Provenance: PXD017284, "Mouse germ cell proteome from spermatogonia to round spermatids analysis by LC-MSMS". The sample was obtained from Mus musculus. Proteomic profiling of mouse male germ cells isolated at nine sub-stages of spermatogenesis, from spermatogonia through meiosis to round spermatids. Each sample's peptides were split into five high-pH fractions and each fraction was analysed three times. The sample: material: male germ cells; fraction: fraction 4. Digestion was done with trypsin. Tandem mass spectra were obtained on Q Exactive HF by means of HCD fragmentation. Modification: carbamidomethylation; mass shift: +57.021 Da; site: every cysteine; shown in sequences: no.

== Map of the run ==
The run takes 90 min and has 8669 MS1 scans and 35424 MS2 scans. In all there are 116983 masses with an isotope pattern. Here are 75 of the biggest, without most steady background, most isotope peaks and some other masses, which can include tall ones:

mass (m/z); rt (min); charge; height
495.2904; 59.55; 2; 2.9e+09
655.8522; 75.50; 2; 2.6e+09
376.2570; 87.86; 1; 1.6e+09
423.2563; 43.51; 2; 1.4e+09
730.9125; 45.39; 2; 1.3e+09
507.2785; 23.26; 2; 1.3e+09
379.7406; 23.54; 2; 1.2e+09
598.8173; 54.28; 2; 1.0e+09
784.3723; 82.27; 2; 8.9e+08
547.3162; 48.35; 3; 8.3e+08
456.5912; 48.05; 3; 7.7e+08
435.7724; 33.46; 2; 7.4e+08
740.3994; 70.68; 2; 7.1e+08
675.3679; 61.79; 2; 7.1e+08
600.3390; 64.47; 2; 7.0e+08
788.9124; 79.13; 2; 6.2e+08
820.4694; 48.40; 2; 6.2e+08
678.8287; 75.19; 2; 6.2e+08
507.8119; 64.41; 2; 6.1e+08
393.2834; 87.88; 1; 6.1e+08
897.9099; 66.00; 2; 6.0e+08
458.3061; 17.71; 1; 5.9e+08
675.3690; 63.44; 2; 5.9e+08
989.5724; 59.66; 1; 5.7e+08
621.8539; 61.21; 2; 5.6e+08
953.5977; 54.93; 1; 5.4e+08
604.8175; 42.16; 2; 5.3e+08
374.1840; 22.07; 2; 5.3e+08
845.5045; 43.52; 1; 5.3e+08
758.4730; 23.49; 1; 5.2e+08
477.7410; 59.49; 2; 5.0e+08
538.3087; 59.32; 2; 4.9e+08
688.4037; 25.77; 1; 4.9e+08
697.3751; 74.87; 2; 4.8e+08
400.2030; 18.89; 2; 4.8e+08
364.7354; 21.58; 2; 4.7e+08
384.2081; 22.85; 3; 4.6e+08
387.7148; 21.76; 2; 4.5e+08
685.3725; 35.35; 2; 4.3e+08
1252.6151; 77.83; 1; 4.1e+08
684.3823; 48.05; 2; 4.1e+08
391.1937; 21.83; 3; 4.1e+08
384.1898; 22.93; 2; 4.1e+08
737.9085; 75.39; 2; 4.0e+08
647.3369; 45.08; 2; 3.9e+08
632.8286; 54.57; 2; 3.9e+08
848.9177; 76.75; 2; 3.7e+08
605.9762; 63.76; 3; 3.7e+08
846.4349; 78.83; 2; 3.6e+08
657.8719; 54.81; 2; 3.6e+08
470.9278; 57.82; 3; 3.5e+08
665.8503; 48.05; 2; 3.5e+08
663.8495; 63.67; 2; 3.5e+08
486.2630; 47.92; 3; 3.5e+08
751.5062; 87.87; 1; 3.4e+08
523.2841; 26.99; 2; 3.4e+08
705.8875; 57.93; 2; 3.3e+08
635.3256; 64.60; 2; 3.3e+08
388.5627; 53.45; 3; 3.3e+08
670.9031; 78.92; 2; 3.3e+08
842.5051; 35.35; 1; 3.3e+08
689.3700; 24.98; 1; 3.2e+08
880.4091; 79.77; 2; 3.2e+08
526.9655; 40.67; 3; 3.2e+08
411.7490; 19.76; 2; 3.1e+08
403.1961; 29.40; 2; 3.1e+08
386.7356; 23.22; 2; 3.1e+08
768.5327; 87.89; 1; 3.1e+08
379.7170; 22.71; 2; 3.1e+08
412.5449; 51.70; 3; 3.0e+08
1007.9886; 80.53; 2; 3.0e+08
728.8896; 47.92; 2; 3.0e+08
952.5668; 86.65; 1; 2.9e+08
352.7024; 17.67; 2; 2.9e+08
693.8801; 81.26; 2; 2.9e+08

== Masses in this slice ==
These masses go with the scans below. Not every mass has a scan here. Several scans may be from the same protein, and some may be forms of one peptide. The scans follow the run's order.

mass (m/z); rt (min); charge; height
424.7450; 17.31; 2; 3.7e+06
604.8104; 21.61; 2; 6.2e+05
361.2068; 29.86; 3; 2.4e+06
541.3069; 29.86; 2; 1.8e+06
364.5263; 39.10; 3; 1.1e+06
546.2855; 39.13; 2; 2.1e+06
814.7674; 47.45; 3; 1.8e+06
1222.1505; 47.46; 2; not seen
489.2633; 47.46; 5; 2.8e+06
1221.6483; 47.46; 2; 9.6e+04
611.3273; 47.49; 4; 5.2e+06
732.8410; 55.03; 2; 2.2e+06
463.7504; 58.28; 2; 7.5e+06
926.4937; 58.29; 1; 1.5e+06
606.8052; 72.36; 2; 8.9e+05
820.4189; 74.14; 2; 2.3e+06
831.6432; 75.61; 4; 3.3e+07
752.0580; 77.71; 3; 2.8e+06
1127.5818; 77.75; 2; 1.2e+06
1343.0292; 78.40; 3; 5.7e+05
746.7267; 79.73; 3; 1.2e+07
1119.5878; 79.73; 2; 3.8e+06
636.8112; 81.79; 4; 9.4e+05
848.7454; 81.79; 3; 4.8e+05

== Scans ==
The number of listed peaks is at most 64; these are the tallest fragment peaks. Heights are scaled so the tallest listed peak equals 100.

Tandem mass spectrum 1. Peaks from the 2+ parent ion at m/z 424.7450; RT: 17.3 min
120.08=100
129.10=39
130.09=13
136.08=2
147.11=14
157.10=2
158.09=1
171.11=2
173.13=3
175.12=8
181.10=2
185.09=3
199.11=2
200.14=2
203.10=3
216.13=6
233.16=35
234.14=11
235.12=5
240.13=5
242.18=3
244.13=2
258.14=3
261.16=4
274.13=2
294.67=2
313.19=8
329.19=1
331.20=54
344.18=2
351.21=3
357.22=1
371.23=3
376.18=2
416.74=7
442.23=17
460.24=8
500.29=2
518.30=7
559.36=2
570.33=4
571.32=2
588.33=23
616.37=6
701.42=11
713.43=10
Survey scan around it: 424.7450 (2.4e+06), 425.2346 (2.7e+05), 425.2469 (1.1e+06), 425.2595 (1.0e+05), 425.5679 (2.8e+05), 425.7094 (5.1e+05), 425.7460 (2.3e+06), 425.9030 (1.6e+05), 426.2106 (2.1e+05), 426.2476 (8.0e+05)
Peptide: FLKEPSK - high
Source protein: Protein maelstrom homolog (Mael, Q8BVN9)
Peak labels:
120.08 → immonium F
129.10 → y1-H2O
130.09 → y1-NH3
147.11 → y1
157.10 → int. PS-CO
185.09 → int. PS
216.13 → y2-H2O
233.16 → a2
234.14 → y2
240.13 → int. KE-H2O
242.18 → int. LK
258.14 → int. KE
261.16 → b2
294.67 → y5++
313.19 → y3-H2O
331.20 → y3
351.21 → y6++
371.23 → int. LKE
442.23 → y4-H2O
460.24 → y4
500.29 → b4-H2O
518.30 → b4
570.33 → y5-H2O
588.33 → y5
701.42 → y6

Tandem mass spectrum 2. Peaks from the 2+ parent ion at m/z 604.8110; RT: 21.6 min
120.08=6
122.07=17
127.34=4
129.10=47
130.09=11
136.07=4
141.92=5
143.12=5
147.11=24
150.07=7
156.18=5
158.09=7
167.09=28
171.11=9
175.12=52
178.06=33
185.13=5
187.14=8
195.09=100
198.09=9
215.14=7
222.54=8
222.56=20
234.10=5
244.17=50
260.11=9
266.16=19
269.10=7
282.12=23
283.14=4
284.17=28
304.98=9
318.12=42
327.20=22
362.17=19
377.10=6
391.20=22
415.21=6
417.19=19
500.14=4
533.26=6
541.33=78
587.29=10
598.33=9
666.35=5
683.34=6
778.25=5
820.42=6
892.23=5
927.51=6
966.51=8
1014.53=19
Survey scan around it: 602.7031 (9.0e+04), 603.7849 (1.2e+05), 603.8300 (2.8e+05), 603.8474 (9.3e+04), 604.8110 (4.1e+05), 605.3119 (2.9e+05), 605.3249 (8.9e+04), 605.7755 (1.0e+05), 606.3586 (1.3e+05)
Peptide: GHSSALLQMHK - high
Source protein: Golgin subfamily A member 1 (Golga1, Q9CW79)
Peak labels:
129.10 → y1-H2O
130.09 → y1-NH3
147.11 → y1
167.09 → a2
195.09 → b2
266.16 → y2-H2O
282.12 → b3
284.17 → y2
415.21 → y3
666.35 → b7
1014.53 → y9

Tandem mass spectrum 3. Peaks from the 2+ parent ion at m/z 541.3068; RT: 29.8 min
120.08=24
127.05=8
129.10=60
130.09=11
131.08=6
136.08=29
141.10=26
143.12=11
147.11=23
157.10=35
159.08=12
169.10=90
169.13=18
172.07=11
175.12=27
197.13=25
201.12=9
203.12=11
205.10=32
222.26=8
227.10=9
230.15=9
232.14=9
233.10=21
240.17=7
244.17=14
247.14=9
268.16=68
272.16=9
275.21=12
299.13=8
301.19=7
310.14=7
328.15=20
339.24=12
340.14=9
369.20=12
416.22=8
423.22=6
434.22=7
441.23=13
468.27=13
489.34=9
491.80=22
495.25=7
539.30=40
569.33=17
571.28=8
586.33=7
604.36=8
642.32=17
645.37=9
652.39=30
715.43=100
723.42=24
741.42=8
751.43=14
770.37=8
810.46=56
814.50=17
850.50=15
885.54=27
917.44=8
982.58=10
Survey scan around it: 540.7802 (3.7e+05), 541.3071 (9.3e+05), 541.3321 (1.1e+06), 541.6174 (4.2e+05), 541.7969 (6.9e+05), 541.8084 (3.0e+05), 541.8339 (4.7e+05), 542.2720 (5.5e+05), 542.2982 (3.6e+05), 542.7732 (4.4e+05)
Peptide: TGISAIAVHGR - high
Source protein: tRNA-dihydrouridine(20) synthase [NAD(P)+]-like (Dus2, Q9D7B1)
Peak labels:
131.08 → a2
159.08 → b2
175.12 → y1
232.14 → y2
244.17 → a3
272.16 → b3
369.20 → y3
468.27 → y4
539.30 → y5
652.39 → y6
723.42 → y7
810.46 → y8
Likely interfering peptide: VPAVPETLKK/2 at m/z 541.33, with y1 147.11, b2 197.13, b3 268.16, y2 275.21, y4 489.34, y6 715.43, y7 814.50, y8 885.54

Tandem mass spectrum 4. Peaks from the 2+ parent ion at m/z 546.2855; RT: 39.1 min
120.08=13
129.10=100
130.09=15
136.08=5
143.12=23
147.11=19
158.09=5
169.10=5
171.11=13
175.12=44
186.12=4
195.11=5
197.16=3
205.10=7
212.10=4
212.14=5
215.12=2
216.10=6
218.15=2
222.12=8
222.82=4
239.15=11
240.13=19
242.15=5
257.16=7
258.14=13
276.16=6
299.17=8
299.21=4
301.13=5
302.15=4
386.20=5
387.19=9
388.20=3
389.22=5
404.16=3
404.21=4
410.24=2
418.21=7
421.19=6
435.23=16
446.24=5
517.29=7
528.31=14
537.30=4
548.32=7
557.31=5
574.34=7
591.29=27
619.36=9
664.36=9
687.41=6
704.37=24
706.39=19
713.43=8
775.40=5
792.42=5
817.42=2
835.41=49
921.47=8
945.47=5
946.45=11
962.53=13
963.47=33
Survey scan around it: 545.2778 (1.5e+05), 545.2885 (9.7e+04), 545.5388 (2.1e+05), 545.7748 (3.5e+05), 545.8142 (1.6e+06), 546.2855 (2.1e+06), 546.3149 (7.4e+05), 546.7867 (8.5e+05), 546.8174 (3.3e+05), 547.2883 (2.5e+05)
Peptide: KQMLGIMDR - high
Source protein: ATP-dependent RNA helicase DHX8 (Dhx8, A2A4P0)
Peak labels:
158.09 → y1-NH3
175.12 → y1
239.15 → b2-H2O
240.13 → b2-NH3
257.16 → b2
302.15 → int. MLG
388.20 → b3
404.16 → y3-NH3
418.21 → y7++
421.19 → y3
591.29 → y5
704.37 → y6
817.42 → y7-H2O
835.41 → y7
945.47 → y8-H2O
946.45 → y8-NH3
963.47 → y8

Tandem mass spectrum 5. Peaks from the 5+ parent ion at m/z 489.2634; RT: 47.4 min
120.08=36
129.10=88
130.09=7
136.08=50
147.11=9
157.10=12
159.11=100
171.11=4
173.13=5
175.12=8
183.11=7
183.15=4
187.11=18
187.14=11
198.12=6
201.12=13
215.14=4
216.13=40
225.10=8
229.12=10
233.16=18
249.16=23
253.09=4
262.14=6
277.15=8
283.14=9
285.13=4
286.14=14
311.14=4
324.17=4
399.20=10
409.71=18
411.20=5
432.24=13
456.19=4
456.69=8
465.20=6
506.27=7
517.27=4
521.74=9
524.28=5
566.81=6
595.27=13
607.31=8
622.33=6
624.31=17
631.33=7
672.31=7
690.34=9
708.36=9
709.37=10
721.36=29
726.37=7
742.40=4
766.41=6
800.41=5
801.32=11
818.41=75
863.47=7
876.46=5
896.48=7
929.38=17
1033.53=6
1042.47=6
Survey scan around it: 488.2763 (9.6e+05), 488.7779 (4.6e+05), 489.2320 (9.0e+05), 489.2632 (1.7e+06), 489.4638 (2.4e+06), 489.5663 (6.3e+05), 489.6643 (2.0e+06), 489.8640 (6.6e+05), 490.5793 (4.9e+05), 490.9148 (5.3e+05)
Peptide: SVVSHSLTTLGVEVSKPPPQHDK - high
Source protein: Lamina-associated polypeptide 2, isoforms alpha/zeta (Tmpo, Q61033)
Peak labels:
129.10 → y1-H2O
130.09 → y1-NH3
147.11 → y1
159.11 → a2
187.11 → b2
262.14 → y2
286.14 → int. GVE
324.17 → int. VSH
399.20 → y3
409.71 → y7++
411.20 → int. VSHS
517.27 → y9++
566.81 → y10++
622.33 → y11-H2O++
624.31 → y5
631.33 → y11++
672.31 → int. PPPQHD
709.37 → y13++
721.36 → y6
800.41 → y7-H2O
818.41 → y7
1033.53 → y9

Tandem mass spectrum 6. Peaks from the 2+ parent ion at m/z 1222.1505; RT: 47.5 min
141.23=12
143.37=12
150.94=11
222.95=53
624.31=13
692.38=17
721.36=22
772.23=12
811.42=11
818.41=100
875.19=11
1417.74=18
Peptide: SVVSHSLTTLGVEVSKPPPQHDK as its M+1 isotope - low
Source protein: Lamina-associated polypeptide 2, isoforms alpha/zeta (Tmpo, Q61033), if the peptide is right
Peak labels:
721.36 → y6
811.42 → b8
818.41 → y7
1417.74 → y13

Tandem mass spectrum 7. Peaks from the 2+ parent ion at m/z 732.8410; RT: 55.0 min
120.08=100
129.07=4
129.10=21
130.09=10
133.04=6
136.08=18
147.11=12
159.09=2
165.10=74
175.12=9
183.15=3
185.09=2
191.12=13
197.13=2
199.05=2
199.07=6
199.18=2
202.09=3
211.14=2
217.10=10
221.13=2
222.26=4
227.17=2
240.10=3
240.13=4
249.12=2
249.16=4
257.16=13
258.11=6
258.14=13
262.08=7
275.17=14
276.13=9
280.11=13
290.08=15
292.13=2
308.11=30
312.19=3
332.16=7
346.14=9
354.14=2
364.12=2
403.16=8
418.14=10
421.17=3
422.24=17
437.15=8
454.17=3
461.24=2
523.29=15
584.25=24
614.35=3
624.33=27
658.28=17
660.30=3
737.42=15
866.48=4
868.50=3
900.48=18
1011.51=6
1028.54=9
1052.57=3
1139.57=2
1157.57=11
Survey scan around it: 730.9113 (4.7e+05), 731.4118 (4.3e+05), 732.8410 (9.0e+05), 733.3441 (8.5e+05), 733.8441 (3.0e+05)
Peptide: FCEQYITTFQK - high
Source protein: X-linked lymphocyte-regulated protein PM1 (Xlr, P05531)
Peak labels:
120.08 → immonium F
129.10 → y1-H2O
130.09 → y1-NH3
133.04 → immonium C(cam)
136.08 → immonium Y
147.11 → y1
221.13 → int. TF-CO
240.10 → int. EQ-H2O
249.12 → int. TF
257.16 → y2-H2O
258.11 → int. EQ
258.14 → y2-NH3
262.08 → int. CE-CO
275.17 → y2
276.13 → int. FQ
280.11 → a2
290.08 → int. CE
292.13 → int. QY
308.11 → b2
403.16 → int. EQY-H2O
418.14 → int. CEQ
421.17 → int. EQY
422.24 → y3
437.15 → b3
523.29 → y4
624.33 → y5
737.42 → y6
900.48 → y7
1011.51 → y8-NH3
1028.54 → y8
1139.57 → y9-H2O
1157.57 → y9

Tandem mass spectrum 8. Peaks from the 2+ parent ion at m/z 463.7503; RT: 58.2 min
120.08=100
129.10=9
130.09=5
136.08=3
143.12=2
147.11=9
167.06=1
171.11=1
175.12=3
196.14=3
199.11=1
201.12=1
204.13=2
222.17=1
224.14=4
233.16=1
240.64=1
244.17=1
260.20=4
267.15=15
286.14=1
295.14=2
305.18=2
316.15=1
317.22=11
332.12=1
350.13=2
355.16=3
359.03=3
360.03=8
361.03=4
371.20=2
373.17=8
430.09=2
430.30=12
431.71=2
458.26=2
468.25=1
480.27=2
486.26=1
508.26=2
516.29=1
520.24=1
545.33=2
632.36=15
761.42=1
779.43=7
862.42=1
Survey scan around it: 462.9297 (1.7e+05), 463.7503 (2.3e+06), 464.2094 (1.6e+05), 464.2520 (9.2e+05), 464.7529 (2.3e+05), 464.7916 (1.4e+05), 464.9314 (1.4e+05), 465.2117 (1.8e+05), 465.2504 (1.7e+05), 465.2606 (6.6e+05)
Peptide: FFSDIGLK - high
Source protein: Predicted gene, 61610 (Gm61610, A0ABA7IXF1)
Peak labels:
120.08 → immonium F
129.10 → y1-H2O
130.09 → y1-NH3
143.12 → int. IG-CO
147.11 → y1
171.11 → int. IG
260.20 → y2
267.15 → a2
286.14 → int. DIG
295.14 → b2
316.15 → int. SDI
317.22 → y3
332.12 → int. FSD-H2O
350.13 → int. FSD
373.17 → int. SDIG
430.30 → y4
545.33 → y5
632.36 → y6
761.42 → y7-H2O
779.43 → y7

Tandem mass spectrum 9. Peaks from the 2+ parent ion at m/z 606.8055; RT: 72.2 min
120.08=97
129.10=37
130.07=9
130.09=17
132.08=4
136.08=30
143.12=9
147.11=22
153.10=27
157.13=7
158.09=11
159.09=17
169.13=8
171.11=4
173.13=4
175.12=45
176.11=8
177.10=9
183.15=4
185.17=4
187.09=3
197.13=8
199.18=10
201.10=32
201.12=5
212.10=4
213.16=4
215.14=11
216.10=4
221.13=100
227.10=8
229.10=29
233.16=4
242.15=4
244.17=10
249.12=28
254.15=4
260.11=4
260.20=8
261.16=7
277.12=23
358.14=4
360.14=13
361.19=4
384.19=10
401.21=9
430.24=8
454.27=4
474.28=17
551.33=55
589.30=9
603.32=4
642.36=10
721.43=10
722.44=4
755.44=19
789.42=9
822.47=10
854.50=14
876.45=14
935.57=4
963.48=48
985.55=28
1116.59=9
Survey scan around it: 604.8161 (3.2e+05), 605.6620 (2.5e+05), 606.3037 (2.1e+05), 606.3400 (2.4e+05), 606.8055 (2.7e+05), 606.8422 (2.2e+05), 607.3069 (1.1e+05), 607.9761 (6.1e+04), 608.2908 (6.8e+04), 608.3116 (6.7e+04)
Peptide: TFSSSLDLWR as its M+1 isotope - high
Source protein: Fanconi anemia group G protein homolog (Fancg, Q9EQR6)
Peak labels:
120.08 → immonium F
158.09 → y1-NH3
159.09 → immonium W
175.12 → y1
221.13 → a2
249.12 → b2
361.19 → y2
474.28 → y3
589.30 → y4
789.42 → y6
876.45 → y7
963.48 → y8

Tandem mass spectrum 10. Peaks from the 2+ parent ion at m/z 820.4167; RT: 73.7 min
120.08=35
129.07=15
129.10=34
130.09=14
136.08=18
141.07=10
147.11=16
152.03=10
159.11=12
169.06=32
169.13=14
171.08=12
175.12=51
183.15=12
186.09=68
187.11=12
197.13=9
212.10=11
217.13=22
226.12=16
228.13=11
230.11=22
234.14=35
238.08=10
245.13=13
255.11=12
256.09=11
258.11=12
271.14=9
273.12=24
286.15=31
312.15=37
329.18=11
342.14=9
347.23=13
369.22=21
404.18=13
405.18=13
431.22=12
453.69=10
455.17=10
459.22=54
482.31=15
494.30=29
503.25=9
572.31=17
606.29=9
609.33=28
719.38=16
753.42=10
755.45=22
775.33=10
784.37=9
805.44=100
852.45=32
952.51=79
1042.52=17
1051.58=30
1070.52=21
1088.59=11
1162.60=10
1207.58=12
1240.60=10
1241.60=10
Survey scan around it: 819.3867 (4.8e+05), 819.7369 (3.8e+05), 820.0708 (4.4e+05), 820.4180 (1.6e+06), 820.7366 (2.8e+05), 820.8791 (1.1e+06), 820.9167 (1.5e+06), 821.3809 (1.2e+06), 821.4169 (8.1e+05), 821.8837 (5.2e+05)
Peptide: GQSSTQVFPVDFISK - high
Source protein: Predicted gene, 61610 (Gm61610, A0ABA7IXF1)
Peak labels:
120.08 → immonium F
129.10 → y1-H2O
130.09 → y1-NH3
147.11 → y1
169.06 → b2-NH3
169.13 → int. PV-CO
186.09 → b2
197.13 → int. PV
212.10 → int. TQ-H2O
228.13 → int. QV
230.11 → int. TQ
234.14 → y2
245.13 → a3
255.11 → b3-H2O
256.09 → b3-NH3
273.12 → b3
312.15 → int. PVD
329.18 → int. TQV
342.14 → b4-H2O
347.23 → y3
404.18 → int. QSST
459.22 → int. FPVD
494.30 → y4
572.31 → int. PVDFI
609.33 → y5
805.44 → y7
952.51 → y8
1051.58 → y9
1162.60 → y10-NH3

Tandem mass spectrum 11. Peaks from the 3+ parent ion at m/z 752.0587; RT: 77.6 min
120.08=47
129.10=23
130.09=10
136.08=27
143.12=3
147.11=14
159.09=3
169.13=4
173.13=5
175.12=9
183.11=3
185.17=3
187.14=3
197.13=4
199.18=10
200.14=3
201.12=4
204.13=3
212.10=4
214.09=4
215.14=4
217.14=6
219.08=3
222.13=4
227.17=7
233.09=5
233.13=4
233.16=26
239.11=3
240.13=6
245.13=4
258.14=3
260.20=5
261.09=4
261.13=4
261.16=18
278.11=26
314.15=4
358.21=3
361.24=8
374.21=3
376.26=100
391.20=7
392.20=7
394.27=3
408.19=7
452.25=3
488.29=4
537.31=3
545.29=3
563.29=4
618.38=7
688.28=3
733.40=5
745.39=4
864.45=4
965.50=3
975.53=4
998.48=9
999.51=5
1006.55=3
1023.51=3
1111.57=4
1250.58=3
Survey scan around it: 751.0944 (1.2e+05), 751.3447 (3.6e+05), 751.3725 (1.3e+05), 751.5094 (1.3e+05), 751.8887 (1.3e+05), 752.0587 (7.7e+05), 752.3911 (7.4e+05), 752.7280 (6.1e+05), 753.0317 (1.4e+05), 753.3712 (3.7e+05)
Peptide: LFM(ox)LLLEKEEQMDGTVTLK - high
Source protein: DNA damage-binding protein 1 (Ddb1, Q3U1J4)
Peak labels:
120.08 → immonium F
129.10 → y1-H2O
130.09 → y1-NH3
147.11 → y1
233.16 → a2
240.13 → int. GTV-H2O
258.14 → int. GTV
260.20 → y2
261.16 → b2
361.24 → y3
374.21 → int. M(ox)LL
408.19 → b3
618.38 → y6
733.40 → y7
864.45 → y8
1250.58 → y11

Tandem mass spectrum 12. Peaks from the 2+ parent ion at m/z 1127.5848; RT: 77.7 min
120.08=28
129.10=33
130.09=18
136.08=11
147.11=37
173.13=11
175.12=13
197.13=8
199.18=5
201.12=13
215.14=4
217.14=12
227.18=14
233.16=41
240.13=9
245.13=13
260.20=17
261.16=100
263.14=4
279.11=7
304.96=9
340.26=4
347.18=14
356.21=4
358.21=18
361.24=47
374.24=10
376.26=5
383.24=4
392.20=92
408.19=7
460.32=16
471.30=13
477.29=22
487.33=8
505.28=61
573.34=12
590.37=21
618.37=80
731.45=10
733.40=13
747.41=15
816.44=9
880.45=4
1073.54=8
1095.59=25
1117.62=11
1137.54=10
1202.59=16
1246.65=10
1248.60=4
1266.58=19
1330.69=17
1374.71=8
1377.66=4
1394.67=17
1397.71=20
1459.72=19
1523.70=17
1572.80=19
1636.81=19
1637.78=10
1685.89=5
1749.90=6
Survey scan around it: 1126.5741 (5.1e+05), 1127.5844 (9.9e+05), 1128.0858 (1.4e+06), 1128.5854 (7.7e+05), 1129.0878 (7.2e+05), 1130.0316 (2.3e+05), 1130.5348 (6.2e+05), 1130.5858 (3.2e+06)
The same neutral mass as scan 11, at another charge and at about the same time. A modification may sit on another residue here, which would move the fragments between the two sites. The peaks in common include that scan's b2, y1, y2, y3 and y7.
Peptide: LFMLLLEKEEQM(ox)DGTVTLK - high
Source protein: DNA damage-binding protein 1 (Ddb1, Q3U1J4)
Peak labels:
120.08 → immonium F
129.10 → y1-H2O
130.09 → y1-NH3
147.11 → y1
173.13 → int. TV-CO
197.13 → int. TL-H2O
199.18 → int. LL-CO
201.12 → int. TV
215.14 → int. TL
217.14 → int. ML-CO
227.18 → int. LL
233.16 → a2
245.13 → int. ML
260.20 → y2
261.16 → b2
279.11 → int. FM
340.26 → int. LLL
356.21 → int. LLE
358.21 → int. MLL
361.24 → y3
392.20 → b3
460.32 → y4
471.30 → int. MLLL
477.29 → a4
505.28 → b4
590.37 → a5
618.37 → b5
731.45 → b6
733.40 → y7
816.44 → y8-CH4SO
880.45 → y8
1073.54 → y10-CH4SO
1095.59 → prec-CH4SO++
1117.62 → b9
1137.54 → y10
1202.59 → y11-CH4SO
1266.58 → y11
1330.69 → y12-CH4SO
1374.71 → b11
1377.66 → y12-NH3
1394.67 → y12
1459.72 → y13-CH4SO
1523.70 → y13
1572.80 → y14-CH4SO
1636.81 → b13
1685.89 → y15-CH4SO
1749.90 → y15

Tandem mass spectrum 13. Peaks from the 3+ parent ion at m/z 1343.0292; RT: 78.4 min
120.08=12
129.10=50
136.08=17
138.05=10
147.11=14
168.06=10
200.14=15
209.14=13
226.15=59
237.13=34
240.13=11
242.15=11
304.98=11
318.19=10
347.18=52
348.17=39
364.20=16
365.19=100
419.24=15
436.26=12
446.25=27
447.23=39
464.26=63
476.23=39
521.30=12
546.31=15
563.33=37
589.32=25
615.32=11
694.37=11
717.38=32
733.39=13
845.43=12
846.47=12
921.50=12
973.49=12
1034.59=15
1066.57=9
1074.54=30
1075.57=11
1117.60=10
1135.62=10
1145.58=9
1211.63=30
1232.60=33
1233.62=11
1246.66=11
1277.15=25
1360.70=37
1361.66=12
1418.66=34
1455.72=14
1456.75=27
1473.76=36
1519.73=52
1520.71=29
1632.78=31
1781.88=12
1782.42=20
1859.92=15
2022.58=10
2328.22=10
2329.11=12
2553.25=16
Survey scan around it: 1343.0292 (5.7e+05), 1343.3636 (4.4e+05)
Peptide: QVHVVSTLTTYMIPKPEEINLLTGESATQQQIEAEK as its M+1 isotope - high
Source protein: Lipid scramblase CLPTM1L (Clptm1l, Q8BXA5)
Peak labels:
129.10 → y1-H2O
136.08 → immonium Y
147.11 → y1
200.14 → a2
209.14 → int. VH-CO
226.15 → int. PK
237.13 → int. VH
242.15 → int. QI
347.18 → b3-H2O
348.17 → b3-NH3
365.19 → b3
436.26 → a4
446.25 → b4-H2O
447.23 → b4-NH3
464.26 → b4
476.23 → y4
546.31 → b5-NH3
563.33 → b5
589.32 → y5
615.32 → b11++
694.37 → int. PKPEEI
717.38 → y6
733.39 → b7-H2O
845.43 → y7
846.47 → b8-H2O
973.49 → y8
1066.57 → b10
1074.54 → y9
1075.57 → b19-NH3++
1145.58 → y10
1211.63 → b11-H2O
1232.60 → y11
1277.15 → y23++
1360.70 → b12
1361.66 → y12
1418.66 → y13
1456.75 → b13-NH3
1473.76 → b13
1519.73 → y14
1632.78 → y15
1781.88 → y32++
1859.92 → y17
2553.25 → y23

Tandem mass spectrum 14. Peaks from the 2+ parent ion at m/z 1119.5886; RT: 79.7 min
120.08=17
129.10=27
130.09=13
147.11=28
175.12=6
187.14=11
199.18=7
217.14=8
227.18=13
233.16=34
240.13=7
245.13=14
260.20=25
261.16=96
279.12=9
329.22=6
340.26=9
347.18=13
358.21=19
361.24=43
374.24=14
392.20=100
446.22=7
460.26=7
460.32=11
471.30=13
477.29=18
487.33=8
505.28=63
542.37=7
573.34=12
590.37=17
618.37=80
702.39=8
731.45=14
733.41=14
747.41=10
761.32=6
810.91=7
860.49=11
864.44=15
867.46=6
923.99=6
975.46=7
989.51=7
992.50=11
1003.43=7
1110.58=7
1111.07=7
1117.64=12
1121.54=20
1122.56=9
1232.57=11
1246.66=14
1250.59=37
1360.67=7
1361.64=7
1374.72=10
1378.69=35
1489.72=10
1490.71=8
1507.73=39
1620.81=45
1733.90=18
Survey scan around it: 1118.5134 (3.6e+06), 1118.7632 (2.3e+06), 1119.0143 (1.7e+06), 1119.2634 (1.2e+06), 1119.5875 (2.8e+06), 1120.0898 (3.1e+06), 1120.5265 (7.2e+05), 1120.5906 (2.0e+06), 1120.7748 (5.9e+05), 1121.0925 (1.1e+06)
Against scan 11, the neutral mass is about 15.99 Da lighter. Recurring here: scan 11's b2, y1, y2, y3, y7, y8 and y11. Shifted by that mass: that scan's b3 to 392.20.
Peptide: LFMLLLEKEEQMDGTVTLK - high
Source protein: DNA damage-binding protein 1 (Ddb1, Q3U1J4)
Peak labels:
120.08 → immonium F
129.10 → y1-H2O
130.09 → y1-NH3
147.11 → y1
199.18 → int. LL-CO
217.14 → int. ML-CO
227.18 → int. LL
233.16 → a2
245.13 → int. ML
260.20 → y2
261.16 → b2
279.12 → int. FM
340.26 → int. LLL
358.21 → int. MLL
361.24 → y3
392.20 → b3
471.30 → int. MLLL
477.29 → a4
505.28 → b4
590.37 → a5
618.37 → b5
731.45 → b6
733.41 → y7
810.91 → b13++
860.49 → b7
864.44 → y8
867.46 → y15++
923.99 → y16++
989.51 → y17++
992.50 → y9
1110.58 → prec-H2O++
1111.07 → prec-NH3++
1117.64 → b9
1121.54 → y10
1232.57 → y11-H2O
1246.66 → b10
1250.59 → y11
1360.67 → y12-H2O
1374.72 → b11
1378.69 → y12
1489.72 → y13-H2O
1490.71 → y13-NH3
1507.73 → y13
1620.81 → b13
1733.90 → y15

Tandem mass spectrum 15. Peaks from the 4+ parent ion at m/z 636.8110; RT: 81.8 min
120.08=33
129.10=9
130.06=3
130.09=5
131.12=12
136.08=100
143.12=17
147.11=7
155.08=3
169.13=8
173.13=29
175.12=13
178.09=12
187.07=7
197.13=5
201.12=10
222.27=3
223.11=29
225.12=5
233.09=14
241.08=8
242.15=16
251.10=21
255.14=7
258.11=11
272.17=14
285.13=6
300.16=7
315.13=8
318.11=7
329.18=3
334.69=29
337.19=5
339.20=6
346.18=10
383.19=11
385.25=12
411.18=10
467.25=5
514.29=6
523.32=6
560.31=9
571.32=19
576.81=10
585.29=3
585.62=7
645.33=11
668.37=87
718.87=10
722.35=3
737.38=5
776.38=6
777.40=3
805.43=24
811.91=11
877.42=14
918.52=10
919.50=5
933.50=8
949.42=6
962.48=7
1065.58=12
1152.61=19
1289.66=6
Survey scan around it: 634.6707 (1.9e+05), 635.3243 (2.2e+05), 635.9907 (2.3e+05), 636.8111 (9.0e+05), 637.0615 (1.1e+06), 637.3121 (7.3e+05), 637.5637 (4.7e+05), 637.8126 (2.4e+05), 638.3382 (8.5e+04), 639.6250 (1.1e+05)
Peptide: YSLQEGIMADFHSFIHPGEIPR - high
Source protein: Protein maelstrom homolog (Mael, Q8BVN9)
Peak labels:
120.08 → immonium F
136.08 → immonium Y
155.08 → int. PG
173.13 → int. SL-CO
175.12 → y1
187.07 → int. EG
201.12 → int. SL
223.11 → a2
233.09 → b2-H2O
242.15 → int. LQ
251.10 → b2
255.14 → y2-NH3
258.11 → int. QE
272.17 → y2
285.13 → int. FH
300.16 → int. EGI
315.13 → int. QEG
318.11 → int. MAD
329.18 → int. SLQ
334.69 → y6++
346.18 → b3-H2O
385.25 → y3
514.29 → y4
571.32 → y5
576.81 → y10++
585.29 → y15+++
585.62 → y15+++ isotope
645.33 → y11++
668.37 → y6
718.87 → y12++
776.38 → y13++
805.43 → y7
811.91 → y14++
877.42 → y15++
918.52 → y8
962.48 → y17++
1065.58 → y9
1152.61 → y10
1289.66 → y11

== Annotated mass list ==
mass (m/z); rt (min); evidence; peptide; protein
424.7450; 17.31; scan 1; FLKEPSK; Mael
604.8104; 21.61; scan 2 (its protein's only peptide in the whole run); GHSSALLQMHK; Golga1 (rests on one peptide)
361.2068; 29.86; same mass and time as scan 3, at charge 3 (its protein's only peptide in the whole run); TGISAIAVHGR; Dus2 (rests on one peptide)
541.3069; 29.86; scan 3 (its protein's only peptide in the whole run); TGISAIAVHGR; Dus2 (rests on one peptide)
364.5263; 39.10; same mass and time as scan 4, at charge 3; KQMLGIMDR; Dhx8
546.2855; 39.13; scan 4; KQMLGIMDR; Dhx8
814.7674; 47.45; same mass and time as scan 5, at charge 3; SVVSHSLTTLGVEVSKPPPQHDK; Tmpo
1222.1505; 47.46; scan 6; SVVSHSLTTLGVEVSKPPPQHDK as its M+1 isotope (uncertain); Tmpo, if the peptide is right
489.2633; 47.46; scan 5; SVVSHSLTTLGVEVSKPPPQHDK; Tmpo
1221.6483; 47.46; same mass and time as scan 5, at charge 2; SVVSHSLTTLGVEVSKPPPQHDK; Tmpo
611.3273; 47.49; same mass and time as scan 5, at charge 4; SVVSHSLTTLGVEVSKPPPQHDK; Tmpo
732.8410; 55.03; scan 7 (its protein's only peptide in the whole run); FCEQYITTFQK; Xlr (rests on one peptide)
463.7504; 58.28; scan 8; FFSDIGLK; Predicted gene, 61610 (A0ABA7IXF1)
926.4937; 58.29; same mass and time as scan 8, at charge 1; FFSDIGLK; Predicted gene, 61610 (A0ABA7IXF1)
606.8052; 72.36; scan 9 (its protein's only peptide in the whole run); TFSSSLDLWR as its M+1 isotope; Fancg (rests on one peptide)
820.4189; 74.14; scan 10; GQSSTQVFPVDFISK; Predicted gene, 61610 (A0ABA7IXF1)
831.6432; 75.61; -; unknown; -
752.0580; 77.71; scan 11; LFM(ox)LLLEKEEQMDGTVTLK; Ddb1
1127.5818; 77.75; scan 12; LFMLLLEKEEQM(ox)DGTVTLK; Ddb1
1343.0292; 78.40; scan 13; QVHVVSTLTTYMIPKPEEINLLTGESATQQQIEAEK as its M+1 isotope; Clptm1l
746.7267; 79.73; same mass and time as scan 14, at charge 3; LFMLLLEKEEQMDGTVTLK; Ddb1
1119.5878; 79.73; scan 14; LFMLLLEKEEQMDGTVTLK; Ddb1
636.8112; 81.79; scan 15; YSLQEGIMADFHSFIHPGEIPR; Mael
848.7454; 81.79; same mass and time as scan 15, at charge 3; YSLQEGIMADFHSFIHPGEIPR; Mael

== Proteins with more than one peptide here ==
- Scans 1 and 15: 2 peptides of Protein maelstrom homolog (Mael, Q8BVN9). These scans cover residues 144-165 and 257-263 of its 434 residues.
- Scans 8 and 10: 2 peptides of Predicted gene, 61610 (Gm61610, A0ABA7IXF1). These scans cover residues 373-387 and 445-452 of its 456 residues.